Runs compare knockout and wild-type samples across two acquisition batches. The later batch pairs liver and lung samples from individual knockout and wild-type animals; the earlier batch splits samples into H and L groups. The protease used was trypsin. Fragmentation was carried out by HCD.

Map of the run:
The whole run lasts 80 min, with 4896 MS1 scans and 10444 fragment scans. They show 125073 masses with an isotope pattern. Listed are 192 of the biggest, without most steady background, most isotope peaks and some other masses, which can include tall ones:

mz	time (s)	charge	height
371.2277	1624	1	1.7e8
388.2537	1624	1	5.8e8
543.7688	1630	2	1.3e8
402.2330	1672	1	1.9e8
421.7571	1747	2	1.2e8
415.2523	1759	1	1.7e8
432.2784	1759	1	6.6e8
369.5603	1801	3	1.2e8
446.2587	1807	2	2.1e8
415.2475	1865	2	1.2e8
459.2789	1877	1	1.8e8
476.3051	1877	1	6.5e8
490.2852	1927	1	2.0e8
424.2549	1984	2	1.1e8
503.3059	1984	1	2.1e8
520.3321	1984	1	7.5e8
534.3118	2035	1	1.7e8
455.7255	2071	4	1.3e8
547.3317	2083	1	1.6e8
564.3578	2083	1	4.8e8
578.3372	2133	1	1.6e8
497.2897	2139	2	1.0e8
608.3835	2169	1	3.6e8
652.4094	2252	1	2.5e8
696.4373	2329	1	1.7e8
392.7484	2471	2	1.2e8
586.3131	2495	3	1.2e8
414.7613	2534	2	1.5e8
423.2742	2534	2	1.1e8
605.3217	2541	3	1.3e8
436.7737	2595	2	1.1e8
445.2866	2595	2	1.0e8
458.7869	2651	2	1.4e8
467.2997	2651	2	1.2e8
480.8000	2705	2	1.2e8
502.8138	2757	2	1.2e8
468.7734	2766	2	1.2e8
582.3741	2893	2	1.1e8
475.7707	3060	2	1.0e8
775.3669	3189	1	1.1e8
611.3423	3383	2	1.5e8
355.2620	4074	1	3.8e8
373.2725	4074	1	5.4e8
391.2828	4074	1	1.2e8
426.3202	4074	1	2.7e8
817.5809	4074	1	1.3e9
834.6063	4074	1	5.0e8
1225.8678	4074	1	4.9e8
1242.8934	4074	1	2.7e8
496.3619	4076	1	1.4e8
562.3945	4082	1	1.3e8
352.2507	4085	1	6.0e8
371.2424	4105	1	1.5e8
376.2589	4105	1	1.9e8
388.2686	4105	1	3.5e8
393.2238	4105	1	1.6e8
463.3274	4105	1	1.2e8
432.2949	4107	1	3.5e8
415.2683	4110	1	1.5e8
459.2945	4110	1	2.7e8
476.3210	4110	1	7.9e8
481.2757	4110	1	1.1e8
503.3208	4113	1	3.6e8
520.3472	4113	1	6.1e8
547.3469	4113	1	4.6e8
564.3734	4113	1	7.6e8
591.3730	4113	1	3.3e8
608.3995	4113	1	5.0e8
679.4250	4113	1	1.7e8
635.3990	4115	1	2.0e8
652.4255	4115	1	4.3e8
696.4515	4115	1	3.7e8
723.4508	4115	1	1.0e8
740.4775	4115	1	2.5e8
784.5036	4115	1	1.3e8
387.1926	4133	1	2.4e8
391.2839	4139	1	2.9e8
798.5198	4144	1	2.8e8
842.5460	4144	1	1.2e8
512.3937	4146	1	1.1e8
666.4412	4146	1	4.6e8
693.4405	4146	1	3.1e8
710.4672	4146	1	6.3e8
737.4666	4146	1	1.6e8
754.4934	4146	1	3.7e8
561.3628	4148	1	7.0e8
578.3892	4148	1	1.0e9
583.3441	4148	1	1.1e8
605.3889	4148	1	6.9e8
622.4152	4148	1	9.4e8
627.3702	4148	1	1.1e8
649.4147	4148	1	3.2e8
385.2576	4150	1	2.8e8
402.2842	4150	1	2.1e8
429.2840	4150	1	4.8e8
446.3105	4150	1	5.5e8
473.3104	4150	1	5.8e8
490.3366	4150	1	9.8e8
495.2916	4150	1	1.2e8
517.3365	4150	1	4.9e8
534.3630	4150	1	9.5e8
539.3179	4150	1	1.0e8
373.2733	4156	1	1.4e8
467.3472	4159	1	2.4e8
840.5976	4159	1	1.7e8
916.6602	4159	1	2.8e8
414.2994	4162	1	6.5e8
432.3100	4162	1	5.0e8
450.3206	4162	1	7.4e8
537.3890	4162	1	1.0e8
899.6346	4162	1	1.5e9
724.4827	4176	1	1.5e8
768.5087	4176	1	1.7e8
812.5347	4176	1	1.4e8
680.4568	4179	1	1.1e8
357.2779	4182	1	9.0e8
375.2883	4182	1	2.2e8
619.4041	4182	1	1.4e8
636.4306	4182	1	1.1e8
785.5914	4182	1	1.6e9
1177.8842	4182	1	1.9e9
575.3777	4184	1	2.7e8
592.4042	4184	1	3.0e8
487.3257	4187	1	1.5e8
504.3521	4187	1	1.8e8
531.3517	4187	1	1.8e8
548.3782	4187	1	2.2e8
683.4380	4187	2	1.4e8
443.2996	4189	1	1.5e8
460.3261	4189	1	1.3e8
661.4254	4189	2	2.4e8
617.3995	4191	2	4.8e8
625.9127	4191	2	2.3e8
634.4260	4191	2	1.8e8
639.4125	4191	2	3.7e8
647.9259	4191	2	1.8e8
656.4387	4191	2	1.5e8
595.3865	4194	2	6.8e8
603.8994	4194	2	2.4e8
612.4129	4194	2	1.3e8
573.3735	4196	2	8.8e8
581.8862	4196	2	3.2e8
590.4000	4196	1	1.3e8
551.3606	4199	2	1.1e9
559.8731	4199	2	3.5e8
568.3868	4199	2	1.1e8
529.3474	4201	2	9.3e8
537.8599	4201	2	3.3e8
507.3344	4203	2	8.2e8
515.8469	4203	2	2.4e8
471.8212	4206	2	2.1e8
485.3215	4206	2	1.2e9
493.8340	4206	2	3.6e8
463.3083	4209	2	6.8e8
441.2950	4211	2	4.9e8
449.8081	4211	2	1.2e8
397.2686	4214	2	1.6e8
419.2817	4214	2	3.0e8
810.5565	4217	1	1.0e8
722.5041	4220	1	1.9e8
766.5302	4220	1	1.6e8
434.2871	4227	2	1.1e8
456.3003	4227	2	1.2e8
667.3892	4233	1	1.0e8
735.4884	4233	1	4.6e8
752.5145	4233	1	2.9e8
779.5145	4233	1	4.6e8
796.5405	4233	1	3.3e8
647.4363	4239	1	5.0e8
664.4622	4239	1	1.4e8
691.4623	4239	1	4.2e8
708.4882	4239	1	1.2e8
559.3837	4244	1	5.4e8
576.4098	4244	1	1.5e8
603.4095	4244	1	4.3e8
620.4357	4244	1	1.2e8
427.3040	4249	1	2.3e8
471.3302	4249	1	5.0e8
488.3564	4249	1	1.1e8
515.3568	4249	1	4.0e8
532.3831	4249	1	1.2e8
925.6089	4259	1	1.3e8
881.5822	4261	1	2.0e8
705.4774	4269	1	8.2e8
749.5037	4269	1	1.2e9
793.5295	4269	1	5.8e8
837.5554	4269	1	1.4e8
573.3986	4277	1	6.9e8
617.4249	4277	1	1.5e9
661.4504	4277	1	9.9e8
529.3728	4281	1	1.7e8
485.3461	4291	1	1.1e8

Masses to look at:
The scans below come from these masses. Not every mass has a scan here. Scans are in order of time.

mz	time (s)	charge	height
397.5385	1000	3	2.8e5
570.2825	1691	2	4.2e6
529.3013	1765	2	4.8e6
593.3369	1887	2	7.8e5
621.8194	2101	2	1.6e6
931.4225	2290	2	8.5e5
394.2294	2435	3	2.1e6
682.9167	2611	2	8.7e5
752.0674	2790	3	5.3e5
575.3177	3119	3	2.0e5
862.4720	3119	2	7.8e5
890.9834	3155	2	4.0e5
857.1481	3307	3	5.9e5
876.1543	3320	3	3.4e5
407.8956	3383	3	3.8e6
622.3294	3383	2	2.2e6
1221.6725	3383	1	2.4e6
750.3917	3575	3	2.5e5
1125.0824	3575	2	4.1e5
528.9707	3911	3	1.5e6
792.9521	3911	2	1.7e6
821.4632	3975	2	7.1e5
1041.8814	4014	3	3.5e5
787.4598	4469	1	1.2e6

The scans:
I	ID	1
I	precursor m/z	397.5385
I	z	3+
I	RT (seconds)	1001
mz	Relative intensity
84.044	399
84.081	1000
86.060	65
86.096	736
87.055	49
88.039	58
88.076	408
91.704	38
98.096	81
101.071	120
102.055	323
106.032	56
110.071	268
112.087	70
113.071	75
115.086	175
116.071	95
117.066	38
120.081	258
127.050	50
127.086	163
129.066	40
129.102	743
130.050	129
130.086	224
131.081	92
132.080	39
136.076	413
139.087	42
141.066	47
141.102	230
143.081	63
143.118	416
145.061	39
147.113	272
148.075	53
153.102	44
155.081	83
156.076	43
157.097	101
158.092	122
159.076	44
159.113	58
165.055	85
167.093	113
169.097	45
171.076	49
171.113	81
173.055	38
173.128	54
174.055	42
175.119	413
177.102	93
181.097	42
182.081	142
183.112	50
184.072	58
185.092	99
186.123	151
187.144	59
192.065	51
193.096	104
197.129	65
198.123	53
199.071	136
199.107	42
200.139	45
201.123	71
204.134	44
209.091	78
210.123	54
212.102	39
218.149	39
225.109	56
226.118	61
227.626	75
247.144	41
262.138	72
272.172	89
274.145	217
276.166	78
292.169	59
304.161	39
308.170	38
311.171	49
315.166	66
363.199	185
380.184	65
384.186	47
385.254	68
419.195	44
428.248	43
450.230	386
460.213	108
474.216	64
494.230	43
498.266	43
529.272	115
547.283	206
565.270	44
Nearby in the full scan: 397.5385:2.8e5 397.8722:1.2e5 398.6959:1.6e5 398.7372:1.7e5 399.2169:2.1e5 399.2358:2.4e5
Peak assignments: 84.081 is K-NH3 immonium, 86.096 is L/I immonium, 175.119 is y1, 84.044 is E-H2O immonium, 450.230 is y4, 102.055 is E immonium, 274.145 is y5(2+), 547.283 is y5, 363.199 is y3, 186.123 is b1, 158.092 is y1-NH3, 529.272 is y5-H2O, 276.166 is y2, 112.087 is R-NH3 immonium, 315.166 is b2, 428.248 is b3
Match: (cam)-KELSEPSSTR - 65%

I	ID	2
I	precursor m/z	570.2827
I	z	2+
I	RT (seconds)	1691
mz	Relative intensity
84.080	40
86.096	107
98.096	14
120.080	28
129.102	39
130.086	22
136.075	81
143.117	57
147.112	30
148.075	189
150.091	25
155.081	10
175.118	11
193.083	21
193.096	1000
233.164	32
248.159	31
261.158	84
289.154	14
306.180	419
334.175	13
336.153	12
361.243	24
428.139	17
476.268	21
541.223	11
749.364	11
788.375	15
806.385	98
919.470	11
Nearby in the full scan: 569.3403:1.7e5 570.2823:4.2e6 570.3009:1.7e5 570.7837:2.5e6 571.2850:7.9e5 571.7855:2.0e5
Peak assignments: 193.096 is a1, 306.180 is a2, 86.096 is L/I immonium, 806.385 is y8, 136.075 is Y immonium, 84.080 is K-NH3 immonium, 129.102 is y1-H2O, 248.159 is y2, 147.112 is y1, 361.243 is y3, 130.086 is y1-NH3, 476.268 is y4, 788.375 is y8-H2O, 334.175 is b2, 919.470 is y9, 749.364 is y7
Match: (cam)-YLGGTDDLTK - 75%

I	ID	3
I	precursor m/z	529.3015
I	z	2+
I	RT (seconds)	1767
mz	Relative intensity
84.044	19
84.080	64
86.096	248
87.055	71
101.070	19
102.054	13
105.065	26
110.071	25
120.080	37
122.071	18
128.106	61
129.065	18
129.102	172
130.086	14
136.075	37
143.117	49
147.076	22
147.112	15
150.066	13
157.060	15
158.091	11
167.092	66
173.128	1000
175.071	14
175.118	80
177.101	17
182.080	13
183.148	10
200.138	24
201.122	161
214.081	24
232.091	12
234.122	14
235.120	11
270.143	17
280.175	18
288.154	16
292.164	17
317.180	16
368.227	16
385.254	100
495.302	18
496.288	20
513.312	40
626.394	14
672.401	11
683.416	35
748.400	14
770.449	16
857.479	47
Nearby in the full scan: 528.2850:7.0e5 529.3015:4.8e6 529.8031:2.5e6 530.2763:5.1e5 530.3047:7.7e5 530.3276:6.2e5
Peak assignments: 173.128 is a2, 86.096 is L/I immonium, 201.122 is b2, 385.254 is y3, 175.118 is y1, 857.479 is y8, 513.312 is y4, 683.416 is y6, 214.081 is int(SSG-H2O), 147.076 is int(SS-CO), 496.288 is y4-NH3, 84.044 is Q-NH3 immonium, 101.070 is Q immonium, 495.302 is y4-H2O, 270.143 is b3-H2O, 770.449 is y7, 368.227 is y3-NH3, 288.154 is b3, 157.060 is int(SS-H2O), 626.394 is y5, 175.071 is int(SS), 232.091 is int(SSG), 158.091 is y1-NH3
Match: SISSGIQPIR - 99%

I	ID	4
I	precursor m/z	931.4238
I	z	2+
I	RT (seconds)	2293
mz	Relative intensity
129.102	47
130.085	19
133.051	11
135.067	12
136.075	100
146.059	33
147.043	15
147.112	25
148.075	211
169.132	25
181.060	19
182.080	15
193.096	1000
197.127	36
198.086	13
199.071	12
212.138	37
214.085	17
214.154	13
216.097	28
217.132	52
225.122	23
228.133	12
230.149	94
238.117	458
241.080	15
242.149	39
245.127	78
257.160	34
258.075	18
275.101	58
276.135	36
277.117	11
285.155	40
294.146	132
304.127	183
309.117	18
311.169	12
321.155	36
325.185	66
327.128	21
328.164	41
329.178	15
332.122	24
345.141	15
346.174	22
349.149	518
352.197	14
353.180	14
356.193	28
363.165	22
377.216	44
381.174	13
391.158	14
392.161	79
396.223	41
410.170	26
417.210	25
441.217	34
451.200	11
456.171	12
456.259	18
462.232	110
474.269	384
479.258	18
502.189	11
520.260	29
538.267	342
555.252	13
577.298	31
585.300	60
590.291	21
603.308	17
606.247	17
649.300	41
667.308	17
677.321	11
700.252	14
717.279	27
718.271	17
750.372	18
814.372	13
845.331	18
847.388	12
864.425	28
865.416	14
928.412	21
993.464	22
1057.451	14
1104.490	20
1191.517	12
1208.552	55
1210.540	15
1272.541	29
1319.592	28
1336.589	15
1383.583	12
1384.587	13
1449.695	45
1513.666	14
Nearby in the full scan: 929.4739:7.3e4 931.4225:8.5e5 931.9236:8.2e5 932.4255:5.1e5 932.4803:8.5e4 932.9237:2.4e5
Peak assignments: 193.096 is a1, 349.149 is b2, 474.269 is y4-CH4SO, 538.267 is y4, 294.146 is y2, 462.232 is b3, 136.075 is Y immonium, 230.149 is y2-CH4SO, 392.161 is int(PFM(ox)), 245.127 is int(PF), 1208.552 is y10-CH4SO, 217.132 is int(PF-CO), 129.102 is y1-H2O, 1449.695 is y12-CH4SO, 377.216 is y3-CH4SO, 649.300 is y5-H2O, 242.149 is int(QL), 321.155 is a2, 276.135 is y2-H2O, 441.217 is y3, 1272.541 is y10, 864.425 is y7-CH4SO, 216.097 is int(QS), 147.112 is y1, 332.122 is b2-NH3, 993.464 is y8-CH4SO, 590.291 is b4, 327.128 is int(SQE-H2O), 928.412 is y7, 130.085 is y1-NH3, 667.308 is y5, 603.308 is y5-CH4SO, 329.178 is int(LQS), 345.141 is int(SQE), 391.158 is int(ENF), 1057.451 is y8, 814.372 is y6, 1384.587 is y11-NH3 iso1, 214.154 is int(QL-CO), 198.086 is int(QS-H2O), 1383.583 is y11-NH3, 311.169 is int(LQS-H2O), 677.321 is b5, 277.117 is y2-NH3
Match: (cam)-YQLQSQENFEPFM(ox)K - 75%

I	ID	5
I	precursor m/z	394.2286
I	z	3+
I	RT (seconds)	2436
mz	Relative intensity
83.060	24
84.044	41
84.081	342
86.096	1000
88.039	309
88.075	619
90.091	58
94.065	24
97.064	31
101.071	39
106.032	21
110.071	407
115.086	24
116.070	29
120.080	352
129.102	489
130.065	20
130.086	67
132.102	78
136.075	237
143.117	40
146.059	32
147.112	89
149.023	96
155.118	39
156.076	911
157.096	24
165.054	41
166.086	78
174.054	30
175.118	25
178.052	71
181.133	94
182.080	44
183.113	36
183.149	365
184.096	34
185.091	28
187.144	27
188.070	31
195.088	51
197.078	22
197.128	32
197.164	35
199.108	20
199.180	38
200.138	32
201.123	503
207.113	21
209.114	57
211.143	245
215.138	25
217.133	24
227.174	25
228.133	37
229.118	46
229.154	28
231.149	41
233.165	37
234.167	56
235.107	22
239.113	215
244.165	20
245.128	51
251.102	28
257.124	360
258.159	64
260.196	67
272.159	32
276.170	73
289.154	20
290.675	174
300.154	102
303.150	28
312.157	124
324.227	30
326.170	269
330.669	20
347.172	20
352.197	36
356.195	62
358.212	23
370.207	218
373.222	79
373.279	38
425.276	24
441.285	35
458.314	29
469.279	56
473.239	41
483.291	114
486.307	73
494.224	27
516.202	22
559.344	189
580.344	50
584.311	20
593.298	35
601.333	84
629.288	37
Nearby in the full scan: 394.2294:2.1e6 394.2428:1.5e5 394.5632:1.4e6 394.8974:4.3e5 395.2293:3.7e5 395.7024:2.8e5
Peak assignments: 86.096 is L/I immonium, 156.076 is y1, 201.123 is int(LD-CO), 110.071 is H immonium, 183.149 is int(PL-CO), 257.124 is y2, 120.080 is F immonium, 84.081 is K-NH3 immonium, 88.039 is D immonium, 326.170 is int(PLD), 211.143 is int(PL), 370.207 is y3, 239.113 is y2-H2O, 290.675 is y5(2+), 483.291 is y4, 601.333 is b5, 373.222 is b3, 486.307 is b4, 276.170 is b2, 258.159 is b2-H2O, 356.195 is b3-NH3, 469.279 is b4-NH3, 245.128 is int(FP), 580.344 is y5, 229.118 is int(LD), 473.239 is int(FPLD), 199.180 is int(LI-CO), 352.197 is y3-H2O, 197.128 is int(IT-H2O), 324.227 is int(PLI), 458.314 is a4, 187.144 is int(IT-CO), 215.138 is int(IT), 227.174 is int(LI), 217.133 is int(FP-CO), 425.276 is int(PLIT), 358.212 is int(FPL), 584.311 is b5-NH3
Match: KFPLDPLITH - 99%

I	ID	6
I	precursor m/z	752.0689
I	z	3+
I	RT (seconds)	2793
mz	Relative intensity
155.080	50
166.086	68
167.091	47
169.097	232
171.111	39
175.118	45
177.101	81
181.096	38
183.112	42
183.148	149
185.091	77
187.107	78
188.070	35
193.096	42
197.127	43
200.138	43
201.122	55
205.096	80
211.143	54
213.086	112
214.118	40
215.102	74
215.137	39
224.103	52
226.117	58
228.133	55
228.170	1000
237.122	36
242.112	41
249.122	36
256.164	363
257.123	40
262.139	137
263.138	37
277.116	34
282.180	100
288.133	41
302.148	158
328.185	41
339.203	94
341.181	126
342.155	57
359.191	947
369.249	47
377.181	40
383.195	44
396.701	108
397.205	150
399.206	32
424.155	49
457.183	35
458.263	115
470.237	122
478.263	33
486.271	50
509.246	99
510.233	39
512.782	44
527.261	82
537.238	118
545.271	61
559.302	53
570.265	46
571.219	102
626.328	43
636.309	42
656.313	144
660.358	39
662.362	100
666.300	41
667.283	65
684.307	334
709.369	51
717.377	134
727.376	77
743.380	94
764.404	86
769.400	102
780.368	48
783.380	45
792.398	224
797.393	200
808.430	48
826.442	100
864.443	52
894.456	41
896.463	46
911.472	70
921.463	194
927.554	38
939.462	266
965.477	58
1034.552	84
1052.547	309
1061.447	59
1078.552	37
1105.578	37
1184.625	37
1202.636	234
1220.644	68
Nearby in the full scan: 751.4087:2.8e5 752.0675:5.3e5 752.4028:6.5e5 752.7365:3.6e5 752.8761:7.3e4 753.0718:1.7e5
Peak assignments: 228.170 is a2, 359.191 is y3, 256.164 is b2, 1052.547 is b9, 939.462 is b8, 1202.636 is y12, 169.097 is int(PA), 792.398 is b7, 921.463 is y9, 183.148 is int(IP-CO), 262.139 is y2, 717.377 is y7, 341.181 is y3-H2O, 470.237 is b8(2+), 458.263 is y4, 213.086 is int(PD), 396.701 is b7(2+), 769.400 is b14(2+), 282.180 is int(IPA), 339.203 is int(PALG), 764.404 is a7, 1034.552 is y10, 177.101 is int(GF-CO), 205.096 is int(GF), 185.091 is int(PD-CO), 911.472 is a8, 1220.644 is b11, 342.155 is int(GHF), 228.133 is int(LN), 201.122 is int(TV), 211.143 is int(IP), 559.302 is y5, 864.443 is y8, 486.271 is int(PALGF), 424.155 is int(NDGH), 369.249 is b3, 200.138 is int(LN-CO), 197.127 is int(VP), 183.112 is int(TV-H2O), 660.358 is y6, 171.111 is int(LG), 1184.625 is y12-H2O, 1105.578 is y11, 457.183 is int(DGHF)
Match: (cam)-VVLNDGHFIPALGFGTTVPDK - 70%

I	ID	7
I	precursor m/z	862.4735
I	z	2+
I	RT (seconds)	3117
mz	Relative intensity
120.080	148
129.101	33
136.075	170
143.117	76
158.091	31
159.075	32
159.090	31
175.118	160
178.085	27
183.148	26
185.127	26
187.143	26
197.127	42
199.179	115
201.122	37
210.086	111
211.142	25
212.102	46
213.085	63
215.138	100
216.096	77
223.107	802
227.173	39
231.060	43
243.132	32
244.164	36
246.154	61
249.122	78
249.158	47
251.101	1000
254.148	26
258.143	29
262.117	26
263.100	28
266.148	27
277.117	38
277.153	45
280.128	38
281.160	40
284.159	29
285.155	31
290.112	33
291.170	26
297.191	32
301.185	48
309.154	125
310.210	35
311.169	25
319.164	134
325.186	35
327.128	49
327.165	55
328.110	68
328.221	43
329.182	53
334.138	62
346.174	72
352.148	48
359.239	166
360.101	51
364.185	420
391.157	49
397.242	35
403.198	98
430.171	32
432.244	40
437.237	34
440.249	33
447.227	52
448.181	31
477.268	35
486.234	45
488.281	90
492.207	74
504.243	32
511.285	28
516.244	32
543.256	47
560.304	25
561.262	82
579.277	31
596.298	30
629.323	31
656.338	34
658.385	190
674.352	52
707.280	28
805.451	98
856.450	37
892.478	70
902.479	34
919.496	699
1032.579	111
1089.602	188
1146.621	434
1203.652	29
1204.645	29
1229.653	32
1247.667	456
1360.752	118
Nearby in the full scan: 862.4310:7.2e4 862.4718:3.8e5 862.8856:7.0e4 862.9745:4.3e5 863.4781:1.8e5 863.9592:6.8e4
Peak assignments: 251.101 is b2, 223.107 is a2, 1247.667 is y13, 1146.621 is y12, 364.185 is b3, 658.385 is y6, 1089.602 is y11, 136.075 is Y immonium, 359.239 is y3, 175.118 is y1, 120.080 is F immonium, 1360.752 is y14, 199.179 is int(II-CO), 1032.579 is y10, 215.138 is int(IT), 488.281 is y4, 216.096 is int(TGG), 346.174 is b3-H2O, 246.154 is y2, 329.182 is int(ITGG), 674.352 is b7-H2O, 249.158 is int(YI-CO), 277.153 is int(YI), 328.221 is int(IIT), 197.127 is int(IT-H2O), 227.173 is int(II), 477.268 is b4, 310.210 is int(IIT-H2O), 159.075 is int(TG), 1229.653 is y13-H2O, 243.132 is int(LE), 285.155 is int(GGLG), 158.091 is y1-NH3, 187.143 is int(IT-CO), 185.127 is int(LA), 262.117 is int(GGF), 560.304 is b5-H2O
Match: SYIITGGLGGFGLELAR - 99%

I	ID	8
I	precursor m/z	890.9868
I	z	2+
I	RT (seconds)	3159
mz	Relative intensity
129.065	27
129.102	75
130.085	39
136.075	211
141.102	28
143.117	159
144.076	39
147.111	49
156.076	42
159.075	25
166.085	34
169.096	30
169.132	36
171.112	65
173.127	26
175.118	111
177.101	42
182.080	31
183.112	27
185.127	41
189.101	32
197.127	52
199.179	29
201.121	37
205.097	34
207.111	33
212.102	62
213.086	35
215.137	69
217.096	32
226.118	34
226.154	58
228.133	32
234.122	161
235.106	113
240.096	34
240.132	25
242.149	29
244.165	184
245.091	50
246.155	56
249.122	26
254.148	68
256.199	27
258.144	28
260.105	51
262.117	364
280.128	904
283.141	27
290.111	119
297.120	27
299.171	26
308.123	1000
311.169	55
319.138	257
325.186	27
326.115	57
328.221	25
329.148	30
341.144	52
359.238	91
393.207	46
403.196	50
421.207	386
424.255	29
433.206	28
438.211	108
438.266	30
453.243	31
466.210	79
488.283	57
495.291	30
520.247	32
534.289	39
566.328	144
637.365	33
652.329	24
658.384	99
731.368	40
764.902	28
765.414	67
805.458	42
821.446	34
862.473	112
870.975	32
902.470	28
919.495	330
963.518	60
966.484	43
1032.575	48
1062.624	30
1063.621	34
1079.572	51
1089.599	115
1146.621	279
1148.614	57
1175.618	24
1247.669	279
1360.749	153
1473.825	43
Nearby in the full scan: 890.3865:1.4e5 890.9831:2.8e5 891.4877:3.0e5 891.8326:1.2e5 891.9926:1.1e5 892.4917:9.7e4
Compared with scan 7, this peptide measures about 57.03 Da heavier. The peaks in common include that scan's y3, y4, y6, y10, y11, y12, y13 and y14. Shifted by that mass: that scan's b2 to 308.123, b3 to 421.207, b4 to 534.289.
Peak assignments: 308.123 is b2, 280.128 is a2, 421.207 is b3, 262.117 is int(GGF), 1247.669 is y13, 1146.621 is y12, 319.138 is int(GGFG), 136.075 is Y immonium, 143.117 is int(GL-CO), 1360.749 is y14, 290.111 is b2-H2O, 1089.599 is y11, 175.118 is y1, 658.384 is y6, 359.238 is y3, 215.137 is int(IT), 171.112 is int(GL), 488.283 is y4, 246.155 is y2, 197.127 is int(IT-H2O), 403.196 is b3-H2O, 1032.575 is y10, 393.207 is a3, 1473.825 is y15, 177.101 is int(GF-CO), 805.458 is y7, 185.127 is int(LA), 731.368 is b7-H2O, 534.289 is b4, 205.097 is int(GF), 228.133 is int(GGL), 902.470 is y9-NH3, 159.075 is int(TG), 328.221 is int(IIT)
Match: (cam)-SYIITGGLGGFGLELAR - 70%

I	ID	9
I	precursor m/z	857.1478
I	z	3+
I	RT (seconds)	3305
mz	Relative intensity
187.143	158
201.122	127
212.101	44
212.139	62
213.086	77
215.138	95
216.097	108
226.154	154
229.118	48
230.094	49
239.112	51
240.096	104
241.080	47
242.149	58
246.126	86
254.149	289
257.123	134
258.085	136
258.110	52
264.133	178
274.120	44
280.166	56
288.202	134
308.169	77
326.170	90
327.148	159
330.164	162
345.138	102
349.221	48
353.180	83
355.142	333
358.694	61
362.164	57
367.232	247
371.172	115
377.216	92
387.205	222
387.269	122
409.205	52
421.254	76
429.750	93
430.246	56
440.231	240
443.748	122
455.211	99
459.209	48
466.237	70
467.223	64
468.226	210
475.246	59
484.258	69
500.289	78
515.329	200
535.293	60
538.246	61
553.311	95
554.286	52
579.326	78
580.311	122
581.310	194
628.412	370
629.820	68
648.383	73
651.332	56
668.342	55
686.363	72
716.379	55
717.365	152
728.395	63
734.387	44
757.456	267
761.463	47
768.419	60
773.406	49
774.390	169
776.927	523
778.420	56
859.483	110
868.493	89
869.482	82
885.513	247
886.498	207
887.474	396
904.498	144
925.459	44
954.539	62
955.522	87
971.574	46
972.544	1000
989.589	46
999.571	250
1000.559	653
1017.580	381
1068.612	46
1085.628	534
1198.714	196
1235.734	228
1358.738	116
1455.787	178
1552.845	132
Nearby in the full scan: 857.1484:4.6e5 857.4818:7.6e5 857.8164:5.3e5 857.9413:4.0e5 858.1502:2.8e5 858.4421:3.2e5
Peak assignments: 972.544 is y8, 1000.559 is b9-NH3, 1085.628 is y9, 776.927 is y13(2+), 887.474 is b8-NH3, 1017.580 is b9, 628.412 is y5, 355.142 is int(PPC(cam)), 757.456 is y6, 999.571 is b9-H2O, 885.513 is y7, 387.205 is b7-H2O(2+), 468.226 is int(LPPC(cam)), 515.329 is y4, 1198.714 is y10, 581.310 is int(PPC(cam)II), 1455.787 is y12, 774.390 is b7-NH3, 717.365 is b6-NH3, 904.498 is b8, 288.202 is y2, 257.123 is b2, 1552.845 is y13, 201.122 is int(IS), 387.269 is y3, 443.748 is b8-H2O(2+), 580.311 is b5-NH3, 1358.738 is y11, 371.172 is int(PC(cam)I), 216.097 is int(SQ), 240.096 is b2-NH3, 345.138 is int(SQE), 868.493 is y7-NH3, 955.522 is y8-NH3, 246.126 is int(C(cam)I-CO), 353.180 is b3-NH3, 579.326 is b5-H2O, 500.289 is b9-H2O(2+), 308.169 is int(IHG), 421.254 is int(IHGL), 686.363 is b12(2+), 466.237 is b4-H2O, 484.258 is int(PC(cam)II), 467.223 is b4-NH3, 728.395 is y12(2+), 954.539 is y8-H2O, 358.694 is b6-H2O(2+), 768.419 is y13-NH3(2+), 242.149 is int(QL), 716.379 is b6-H2O, 668.342 is int(PPC(cam)IIS), 258.110 is int(QE), 239.112 is b2-H2O, 773.406 is b7-H2O, 1068.612 is y9-NH3, 989.589 is a9, 274.120 is int(C(cam)I), 734.387 is b6
Match: QQLNIHGLLPPC(cam)IISQELQVLR - 99%

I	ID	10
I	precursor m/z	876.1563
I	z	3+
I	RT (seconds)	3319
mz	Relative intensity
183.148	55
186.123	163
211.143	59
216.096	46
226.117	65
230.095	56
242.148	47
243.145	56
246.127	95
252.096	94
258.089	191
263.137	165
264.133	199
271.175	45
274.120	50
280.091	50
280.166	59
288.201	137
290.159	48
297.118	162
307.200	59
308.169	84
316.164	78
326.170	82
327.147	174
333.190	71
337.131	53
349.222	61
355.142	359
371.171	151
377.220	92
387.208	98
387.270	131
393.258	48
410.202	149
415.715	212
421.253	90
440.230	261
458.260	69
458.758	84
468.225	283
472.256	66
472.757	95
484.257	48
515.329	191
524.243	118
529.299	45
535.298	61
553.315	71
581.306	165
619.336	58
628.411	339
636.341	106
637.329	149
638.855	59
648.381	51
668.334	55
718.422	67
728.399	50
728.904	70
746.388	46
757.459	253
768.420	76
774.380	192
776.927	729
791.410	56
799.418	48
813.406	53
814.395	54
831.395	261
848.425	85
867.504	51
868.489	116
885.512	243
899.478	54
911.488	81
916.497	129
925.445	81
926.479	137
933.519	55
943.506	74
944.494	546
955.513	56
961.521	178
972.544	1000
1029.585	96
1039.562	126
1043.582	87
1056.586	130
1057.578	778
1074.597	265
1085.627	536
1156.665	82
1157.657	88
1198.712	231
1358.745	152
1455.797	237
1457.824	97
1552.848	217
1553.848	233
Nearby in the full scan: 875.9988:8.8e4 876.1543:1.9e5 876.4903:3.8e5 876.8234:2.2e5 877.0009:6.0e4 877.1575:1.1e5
Peak assignments: none made
Match: unknown

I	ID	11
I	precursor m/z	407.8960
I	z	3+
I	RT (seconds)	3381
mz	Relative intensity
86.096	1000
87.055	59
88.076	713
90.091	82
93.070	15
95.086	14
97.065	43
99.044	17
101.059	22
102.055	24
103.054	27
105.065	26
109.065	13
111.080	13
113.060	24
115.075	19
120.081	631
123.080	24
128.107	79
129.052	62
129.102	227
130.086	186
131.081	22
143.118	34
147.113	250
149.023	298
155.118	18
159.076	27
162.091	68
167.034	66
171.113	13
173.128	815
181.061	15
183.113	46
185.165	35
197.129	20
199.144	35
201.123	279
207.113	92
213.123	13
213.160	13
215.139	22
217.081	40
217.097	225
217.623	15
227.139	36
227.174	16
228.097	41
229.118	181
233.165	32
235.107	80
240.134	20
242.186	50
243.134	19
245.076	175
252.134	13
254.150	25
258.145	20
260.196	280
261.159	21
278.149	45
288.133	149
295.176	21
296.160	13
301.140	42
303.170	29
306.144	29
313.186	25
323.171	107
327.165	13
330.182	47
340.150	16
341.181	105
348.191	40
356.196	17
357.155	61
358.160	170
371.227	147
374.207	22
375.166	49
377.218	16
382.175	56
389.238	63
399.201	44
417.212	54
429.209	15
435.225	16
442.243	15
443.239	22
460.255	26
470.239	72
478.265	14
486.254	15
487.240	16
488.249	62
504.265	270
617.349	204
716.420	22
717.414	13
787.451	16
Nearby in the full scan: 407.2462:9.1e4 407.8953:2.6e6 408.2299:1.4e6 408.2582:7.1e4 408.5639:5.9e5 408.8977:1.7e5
Peak assignments: 86.096 is L/I immonium, 173.128 is a2, 120.081 is F immonium, 260.196 is y2, 201.123 is b2, 504.265 is y4, 147.113 is y1, 129.102 is y1-H2O, 217.097 is int(FS-H2O), 617.349 is y5, 130.086 is y1-NH3, 229.118 is int(LD), 245.076 is int(DE), 358.160 is int(LDE), 288.133 is int(FSA-H2O), 371.227 is y3-H2O, 207.113 is int(FS-CO), 235.107 is int(FS), 389.238 is y3, 488.249 is b5-H2O, 417.212 is b4-H2O, 242.186 is y2-H2O, 330.182 is b3-H2O, 183.113 is b2-H2O, 348.191 is b3, 217.081 is int(DE-CO), 185.165 is int(VL-CO), 143.118 is int(AV-CO), 233.165 is int(IF-CO), 306.144 is int(FSA), 159.076 is int(SA), 102.055 is E immonium, 215.139 is int(EL-CO), 131.081 is int(SA-CO), 716.420 is y6, 261.159 is int(IF), 240.134 is int(SAV-H2O), 258.145 is int(SAV), 243.134 is int(EL), 340.150 is int(LDE-H2O), 487.240 is y4-NH3, 787.451 is y7, 435.225 is b4, 486.254 is y4-H2O, 213.160 is int(VL), 171.113 is int(AV)
Match: SIFSAVLDELK - 99%

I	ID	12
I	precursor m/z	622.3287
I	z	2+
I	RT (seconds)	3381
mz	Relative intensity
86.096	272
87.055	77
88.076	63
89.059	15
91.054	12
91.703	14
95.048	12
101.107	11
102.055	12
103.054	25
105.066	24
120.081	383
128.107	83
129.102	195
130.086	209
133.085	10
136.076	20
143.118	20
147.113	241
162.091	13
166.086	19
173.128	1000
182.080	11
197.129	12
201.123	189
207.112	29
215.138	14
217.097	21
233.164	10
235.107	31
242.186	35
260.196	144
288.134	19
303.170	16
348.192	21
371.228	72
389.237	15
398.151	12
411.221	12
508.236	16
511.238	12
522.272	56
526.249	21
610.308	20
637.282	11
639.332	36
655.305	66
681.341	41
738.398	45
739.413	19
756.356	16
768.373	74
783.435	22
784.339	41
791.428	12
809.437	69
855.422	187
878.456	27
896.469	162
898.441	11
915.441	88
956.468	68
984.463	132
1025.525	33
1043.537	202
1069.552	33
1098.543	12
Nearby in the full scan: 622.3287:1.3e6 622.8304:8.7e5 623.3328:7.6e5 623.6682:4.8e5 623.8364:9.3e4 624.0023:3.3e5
Relative to scan 11, this peptide measures about 21.98 Da heavier. Shared peaks include that scan's b2, b3, y1, y2 and y3. Moved by the same mass: that scan's y4 to 526.249, y5 to 639.332, y6 to 738.398, y7 to 809.437.
Peak assignments: 173.128 is a2, 120.081 is F immonium, 86.096 is L/I immonium, 147.113 is y1, 130.086 is y1-NH3, 1043.537 is y9, 129.102 is y1-H2O, 201.123 is b2, 855.422 is b8, 896.469 is y8, 260.196 is y2, 984.463 is b9, 371.228 is y3-H2O, 809.437 is y7, 956.468 is a9, 522.272 is y9(2+), 738.398 is y6, 639.332 is y5, 242.186 is y2-H2O, 1025.525 is y9-H2O, 235.107 is int(FS), 207.112 is int(FS-CO), 878.456 is y8-H2O, 217.097 is int(FS-H2O), 526.249 is y4, 348.192 is b3, 508.236 is y4-H2O, 389.237 is y3, 791.428 is y7-H2O, 102.055 is E immonium, 101.107 is K immonium
Match: SIFSAVLDELK plus a sodium ion in place of a proton (+21.982 Da), site not determined - 90%

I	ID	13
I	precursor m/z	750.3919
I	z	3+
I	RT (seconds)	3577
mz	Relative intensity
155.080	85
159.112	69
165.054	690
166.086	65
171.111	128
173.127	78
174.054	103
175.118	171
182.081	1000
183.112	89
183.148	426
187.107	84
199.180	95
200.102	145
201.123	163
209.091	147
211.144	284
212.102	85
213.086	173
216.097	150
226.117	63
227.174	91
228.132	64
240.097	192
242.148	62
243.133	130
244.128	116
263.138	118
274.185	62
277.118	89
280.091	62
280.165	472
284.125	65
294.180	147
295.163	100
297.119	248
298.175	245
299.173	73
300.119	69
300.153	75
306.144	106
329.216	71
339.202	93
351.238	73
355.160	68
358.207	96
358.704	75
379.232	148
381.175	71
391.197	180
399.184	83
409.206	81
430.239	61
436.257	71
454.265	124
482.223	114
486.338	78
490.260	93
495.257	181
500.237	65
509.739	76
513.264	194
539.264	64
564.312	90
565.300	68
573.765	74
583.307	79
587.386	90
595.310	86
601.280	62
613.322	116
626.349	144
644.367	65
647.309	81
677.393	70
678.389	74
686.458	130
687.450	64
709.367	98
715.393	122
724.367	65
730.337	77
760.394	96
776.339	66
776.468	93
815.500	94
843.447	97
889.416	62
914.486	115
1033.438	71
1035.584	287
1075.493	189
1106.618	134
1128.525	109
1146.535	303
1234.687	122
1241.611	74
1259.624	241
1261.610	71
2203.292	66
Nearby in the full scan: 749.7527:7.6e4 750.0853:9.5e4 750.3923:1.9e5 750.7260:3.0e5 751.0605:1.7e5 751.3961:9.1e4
Peak assignments: 182.081 is y1, 183.148 is a2, 1146.535 is b11, 211.144 is b2, 298.175 is a3, 1259.624 is b12, 1075.493 is b10, 454.265 is int(PLSVG), 244.128 is int(SVG), 613.322 is b6, 1128.525 is b11-H2O, 295.163 is y2, 760.394 is b7, 595.310 is b6-H2O, 399.184 is int(PDSV), 1241.611 is b12-H2O, 300.119 is int(PDS), 500.237 is int(PDSVT), 226.117 is int(SVG-H2O), 242.148 is int(GAL), 889.416 is b8
Match: LPDSVTFEEGALIEPLSVGIY - 90%

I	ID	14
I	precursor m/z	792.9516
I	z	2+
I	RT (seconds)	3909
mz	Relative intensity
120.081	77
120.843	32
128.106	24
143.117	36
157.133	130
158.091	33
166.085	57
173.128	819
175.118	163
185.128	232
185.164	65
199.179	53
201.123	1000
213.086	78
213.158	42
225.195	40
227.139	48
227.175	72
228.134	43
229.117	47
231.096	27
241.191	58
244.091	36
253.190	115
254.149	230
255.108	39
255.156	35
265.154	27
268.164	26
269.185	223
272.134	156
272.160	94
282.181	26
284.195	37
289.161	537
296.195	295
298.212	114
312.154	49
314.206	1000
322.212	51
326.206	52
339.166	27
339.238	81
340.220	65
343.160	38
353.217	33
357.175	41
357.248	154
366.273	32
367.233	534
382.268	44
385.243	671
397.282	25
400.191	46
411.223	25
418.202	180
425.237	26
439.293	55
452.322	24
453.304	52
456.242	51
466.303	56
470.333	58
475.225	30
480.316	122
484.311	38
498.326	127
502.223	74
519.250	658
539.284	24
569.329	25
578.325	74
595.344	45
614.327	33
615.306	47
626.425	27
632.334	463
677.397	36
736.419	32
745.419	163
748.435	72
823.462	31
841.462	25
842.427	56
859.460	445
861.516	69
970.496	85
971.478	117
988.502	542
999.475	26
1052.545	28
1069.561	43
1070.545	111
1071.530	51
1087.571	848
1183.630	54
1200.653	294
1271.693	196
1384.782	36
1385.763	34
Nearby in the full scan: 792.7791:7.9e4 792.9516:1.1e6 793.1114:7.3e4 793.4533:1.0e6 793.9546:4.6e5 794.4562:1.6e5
Peak assignments: 201.123 is b2, 314.206 is b3, 1087.571 is y9, 173.128 is a2, 385.243 is b4, 519.250 is y4, 988.502 is y8, 289.161 is y2, 367.233 is b4-H2O, 632.334 is y5, 859.460 is y7, 296.195 is b3-H2O, 1200.653 is y10, 185.128 is int(LA), 1271.693 is y11, 418.202 is y3, 175.118 is y1, 745.419 is y6, 272.134 is y2-NH3, 357.248 is a4, 157.133 is int(LA-CO), 498.326 is b5, 480.316 is b5-H2O, 971.478 is y8-NH3, 298.212 is int(LLA), 1070.545 is y9-NH3, 970.496 is y8-H2O, 213.086 is int(TE-H2O), 502.223 is y4-NH3, 227.175 is int(LL), 185.164 is int(IV-CO), 470.333 is a5, 842.427 is y7-NH3, 1183.630 is y10-NH3, 199.179 is int(LL-CO), 456.242 is int(IVEN), 229.117 is int(VE), 615.306 is y5-NH3, 400.191 is y3-H2O, 228.134 is int(NL), 1069.561 is y9-H2O, 213.158 is int(IV), 357.175 is int(ENL), 343.160 is int(VEN), 284.195 is int(AIV), 244.091 is int(EN), 1384.782 is y12, 158.091 is y1-NH3, 614.327 is y5-H2O, 231.096 is int(TE), 339.166 is int(ENL-H2O), 397.282 is int(LAIV)
Match: SLLAIVENLLTENR - 99%

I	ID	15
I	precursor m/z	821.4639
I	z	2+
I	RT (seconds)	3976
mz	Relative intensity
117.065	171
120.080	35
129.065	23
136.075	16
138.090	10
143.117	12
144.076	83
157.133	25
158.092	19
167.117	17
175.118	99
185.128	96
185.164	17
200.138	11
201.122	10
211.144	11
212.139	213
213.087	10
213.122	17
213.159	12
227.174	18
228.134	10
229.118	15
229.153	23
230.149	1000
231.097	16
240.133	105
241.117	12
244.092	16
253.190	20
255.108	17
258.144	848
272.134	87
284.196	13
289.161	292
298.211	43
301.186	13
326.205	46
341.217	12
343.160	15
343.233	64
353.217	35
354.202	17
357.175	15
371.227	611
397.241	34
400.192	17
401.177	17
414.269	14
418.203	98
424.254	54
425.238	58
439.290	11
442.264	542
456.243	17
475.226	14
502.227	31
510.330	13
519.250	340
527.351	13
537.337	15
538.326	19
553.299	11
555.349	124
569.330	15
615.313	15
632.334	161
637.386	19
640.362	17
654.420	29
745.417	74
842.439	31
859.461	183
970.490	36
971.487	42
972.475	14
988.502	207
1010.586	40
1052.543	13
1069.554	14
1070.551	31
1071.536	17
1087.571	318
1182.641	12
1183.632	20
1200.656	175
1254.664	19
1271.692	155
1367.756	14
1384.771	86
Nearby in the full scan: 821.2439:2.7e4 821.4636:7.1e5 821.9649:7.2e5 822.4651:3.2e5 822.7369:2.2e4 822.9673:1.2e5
Compared with scan 14, this peptide measures about 57.02 Da heavier. Shared peaks include that scan's y5, y6, y7, y8, y9, y10, y11 and y12. Moved by the same mass: that scan's b2 to 258.144, b3 to 371.227, b4 to 442.264, b5 to 555.349.
Peak assignments: 230.149 is a2, 258.144 is b2, 371.227 is b3, 442.264 is b4, 519.250 is y4, 1087.571 is y9, 289.161 is y2, 988.502 is y8, 859.461 is y7, 1200.656 is y10, 117.065 is a1, 632.334 is y5, 1271.692 is y11, 555.349 is b5, 240.133 is b2-H2O, 175.118 is y1, 418.203 is y3, 185.128 is int(LA), 272.134 is y2-NH3, 1384.771 is y12, 745.417 is y6, 343.233 is a3, 424.254 is b4-H2O, 298.211 is int(LLA), 971.487 is y8-H2O iso1, 1010.586 is b9, 970.490 is y8-H2O, 353.217 is b3-H2O, 502.227 is y4-NH3, 842.439 is y7-NH3, 1070.551 is y9-NH3, 654.420 is b6, 157.133 is int(LA-CO), 1183.632 is y10-NH3, 158.092 is y1-NH3, 1254.664 is y11-NH3, 227.174 is int(LL), 400.192 is y3-H2O, 401.177 is y3-NH3, 456.243 is int(IVEN), 185.164 is int(IV-CO), 231.097 is int(TE), 244.092 is int(EN), 343.160 is int(VEN), 615.313 is y5-NH3, 537.337 is b5-H2O, 357.175 is int(ENL), 229.118 is int(VE), 1367.756 is y12-NH3, 1069.554 is y9-H2O, 414.269 is a4, 284.196 is int(AIV), 527.351 is a5, 1182.641 is y10-H2O, 213.159 is int(IV), 341.217 is int(NLL), 200.138 is int(NL-CO), 213.087 is int(TE-H2O), 228.134 is int(NL), 201.122 is int(VE-CO)
Match: (cam)-SLLAIVENLLTENR - 60%

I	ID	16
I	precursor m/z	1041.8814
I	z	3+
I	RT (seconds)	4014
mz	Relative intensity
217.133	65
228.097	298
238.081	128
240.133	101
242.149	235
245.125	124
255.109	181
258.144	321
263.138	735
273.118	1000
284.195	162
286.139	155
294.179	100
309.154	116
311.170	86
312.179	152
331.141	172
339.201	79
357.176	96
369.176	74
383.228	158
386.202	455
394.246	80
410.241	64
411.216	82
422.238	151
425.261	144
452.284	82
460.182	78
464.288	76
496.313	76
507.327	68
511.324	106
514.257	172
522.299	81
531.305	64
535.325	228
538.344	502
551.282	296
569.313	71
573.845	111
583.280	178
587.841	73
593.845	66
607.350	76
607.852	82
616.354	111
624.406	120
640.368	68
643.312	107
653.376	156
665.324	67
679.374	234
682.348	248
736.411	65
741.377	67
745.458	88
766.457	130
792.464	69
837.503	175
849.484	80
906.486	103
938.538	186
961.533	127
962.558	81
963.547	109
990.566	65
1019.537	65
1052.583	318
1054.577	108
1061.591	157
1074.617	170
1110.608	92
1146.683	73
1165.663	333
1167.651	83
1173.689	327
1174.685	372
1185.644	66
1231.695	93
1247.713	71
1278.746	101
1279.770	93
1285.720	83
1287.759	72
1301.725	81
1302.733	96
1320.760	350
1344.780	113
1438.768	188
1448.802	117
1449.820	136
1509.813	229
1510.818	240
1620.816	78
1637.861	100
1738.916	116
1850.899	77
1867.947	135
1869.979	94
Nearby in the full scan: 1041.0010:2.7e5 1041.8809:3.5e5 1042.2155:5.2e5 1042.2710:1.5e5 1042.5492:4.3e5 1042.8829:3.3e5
Peak assignments: 273.118 is b2, 538.344 is y4, 386.202 is b3, 1165.663 is y10, 1052.583 is y9, 682.348 is b6-H2O, 1510.818 is y13 iso1, 1509.813 is y13, 1438.768 is y12, 938.538 is y8, 255.109 is b2-H2O, 583.280 is b5-H2O, 837.503 is y7, 331.141 is int(LC(cam)G), 514.257 is b4, 653.376 is y5, 312.179 is y2, 425.261 is y3, 1867.947 is y16, 766.457 is y6, 245.125 is a2, 1738.916 is y15, 1278.746 is y11, 1637.861 is y14, 460.182 is int(C(cam)GIE), 369.176 is b3-NH3, 1019.537 is y18(2+), 410.241 is y7-H2O(2+)
Match: (cam)-SQLQSVLLC(cam)GIETQAC(cam)ILNTALDLLHR - 75%

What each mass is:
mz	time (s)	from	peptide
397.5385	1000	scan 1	(cam)-KELSEPSSTR (uncertain)
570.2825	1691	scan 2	(cam)-YLGGTDDLTK (uncertain)
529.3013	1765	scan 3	SISSGIQPIR
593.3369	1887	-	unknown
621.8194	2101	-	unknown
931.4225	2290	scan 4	(cam)-YQLQSQENFEPFM(ox)K (uncertain)
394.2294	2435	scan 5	KFPLDPLITH
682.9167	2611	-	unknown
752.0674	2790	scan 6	(cam)-VVLNDGHFIPALGFGTTVPDK (uncertain)
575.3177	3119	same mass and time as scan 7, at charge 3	SYIITGGLGGFGLELAR
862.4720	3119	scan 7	SYIITGGLGGFGLELAR
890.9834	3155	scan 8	(cam)-SYIITGGLGGFGLELAR (uncertain)
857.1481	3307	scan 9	QQLNIHGLLPPC(cam)IISQELQVLR
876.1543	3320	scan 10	unknown
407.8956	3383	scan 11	SIFSAVLDELK
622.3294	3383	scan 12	SIFSAVLDELK, carrying a sodium ion in place of a proton (+21.982 Da) at an undetermined site
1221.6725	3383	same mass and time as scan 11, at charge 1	SIFSAVLDELK
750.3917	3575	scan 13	LPDSVTFEEGALIEPLSVGIY
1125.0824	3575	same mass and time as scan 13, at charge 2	LPDSVTFEEGALIEPLSVGIY
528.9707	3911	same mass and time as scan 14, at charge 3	SLLAIVENLLTENR
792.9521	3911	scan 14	SLLAIVENLLTENR
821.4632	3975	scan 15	(cam)-SLLAIVENLLTENR (uncertain)
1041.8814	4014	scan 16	(cam)-SQLQSVLLC(cam)GIETQAC(cam)ILNTALDLLHR (uncertain)
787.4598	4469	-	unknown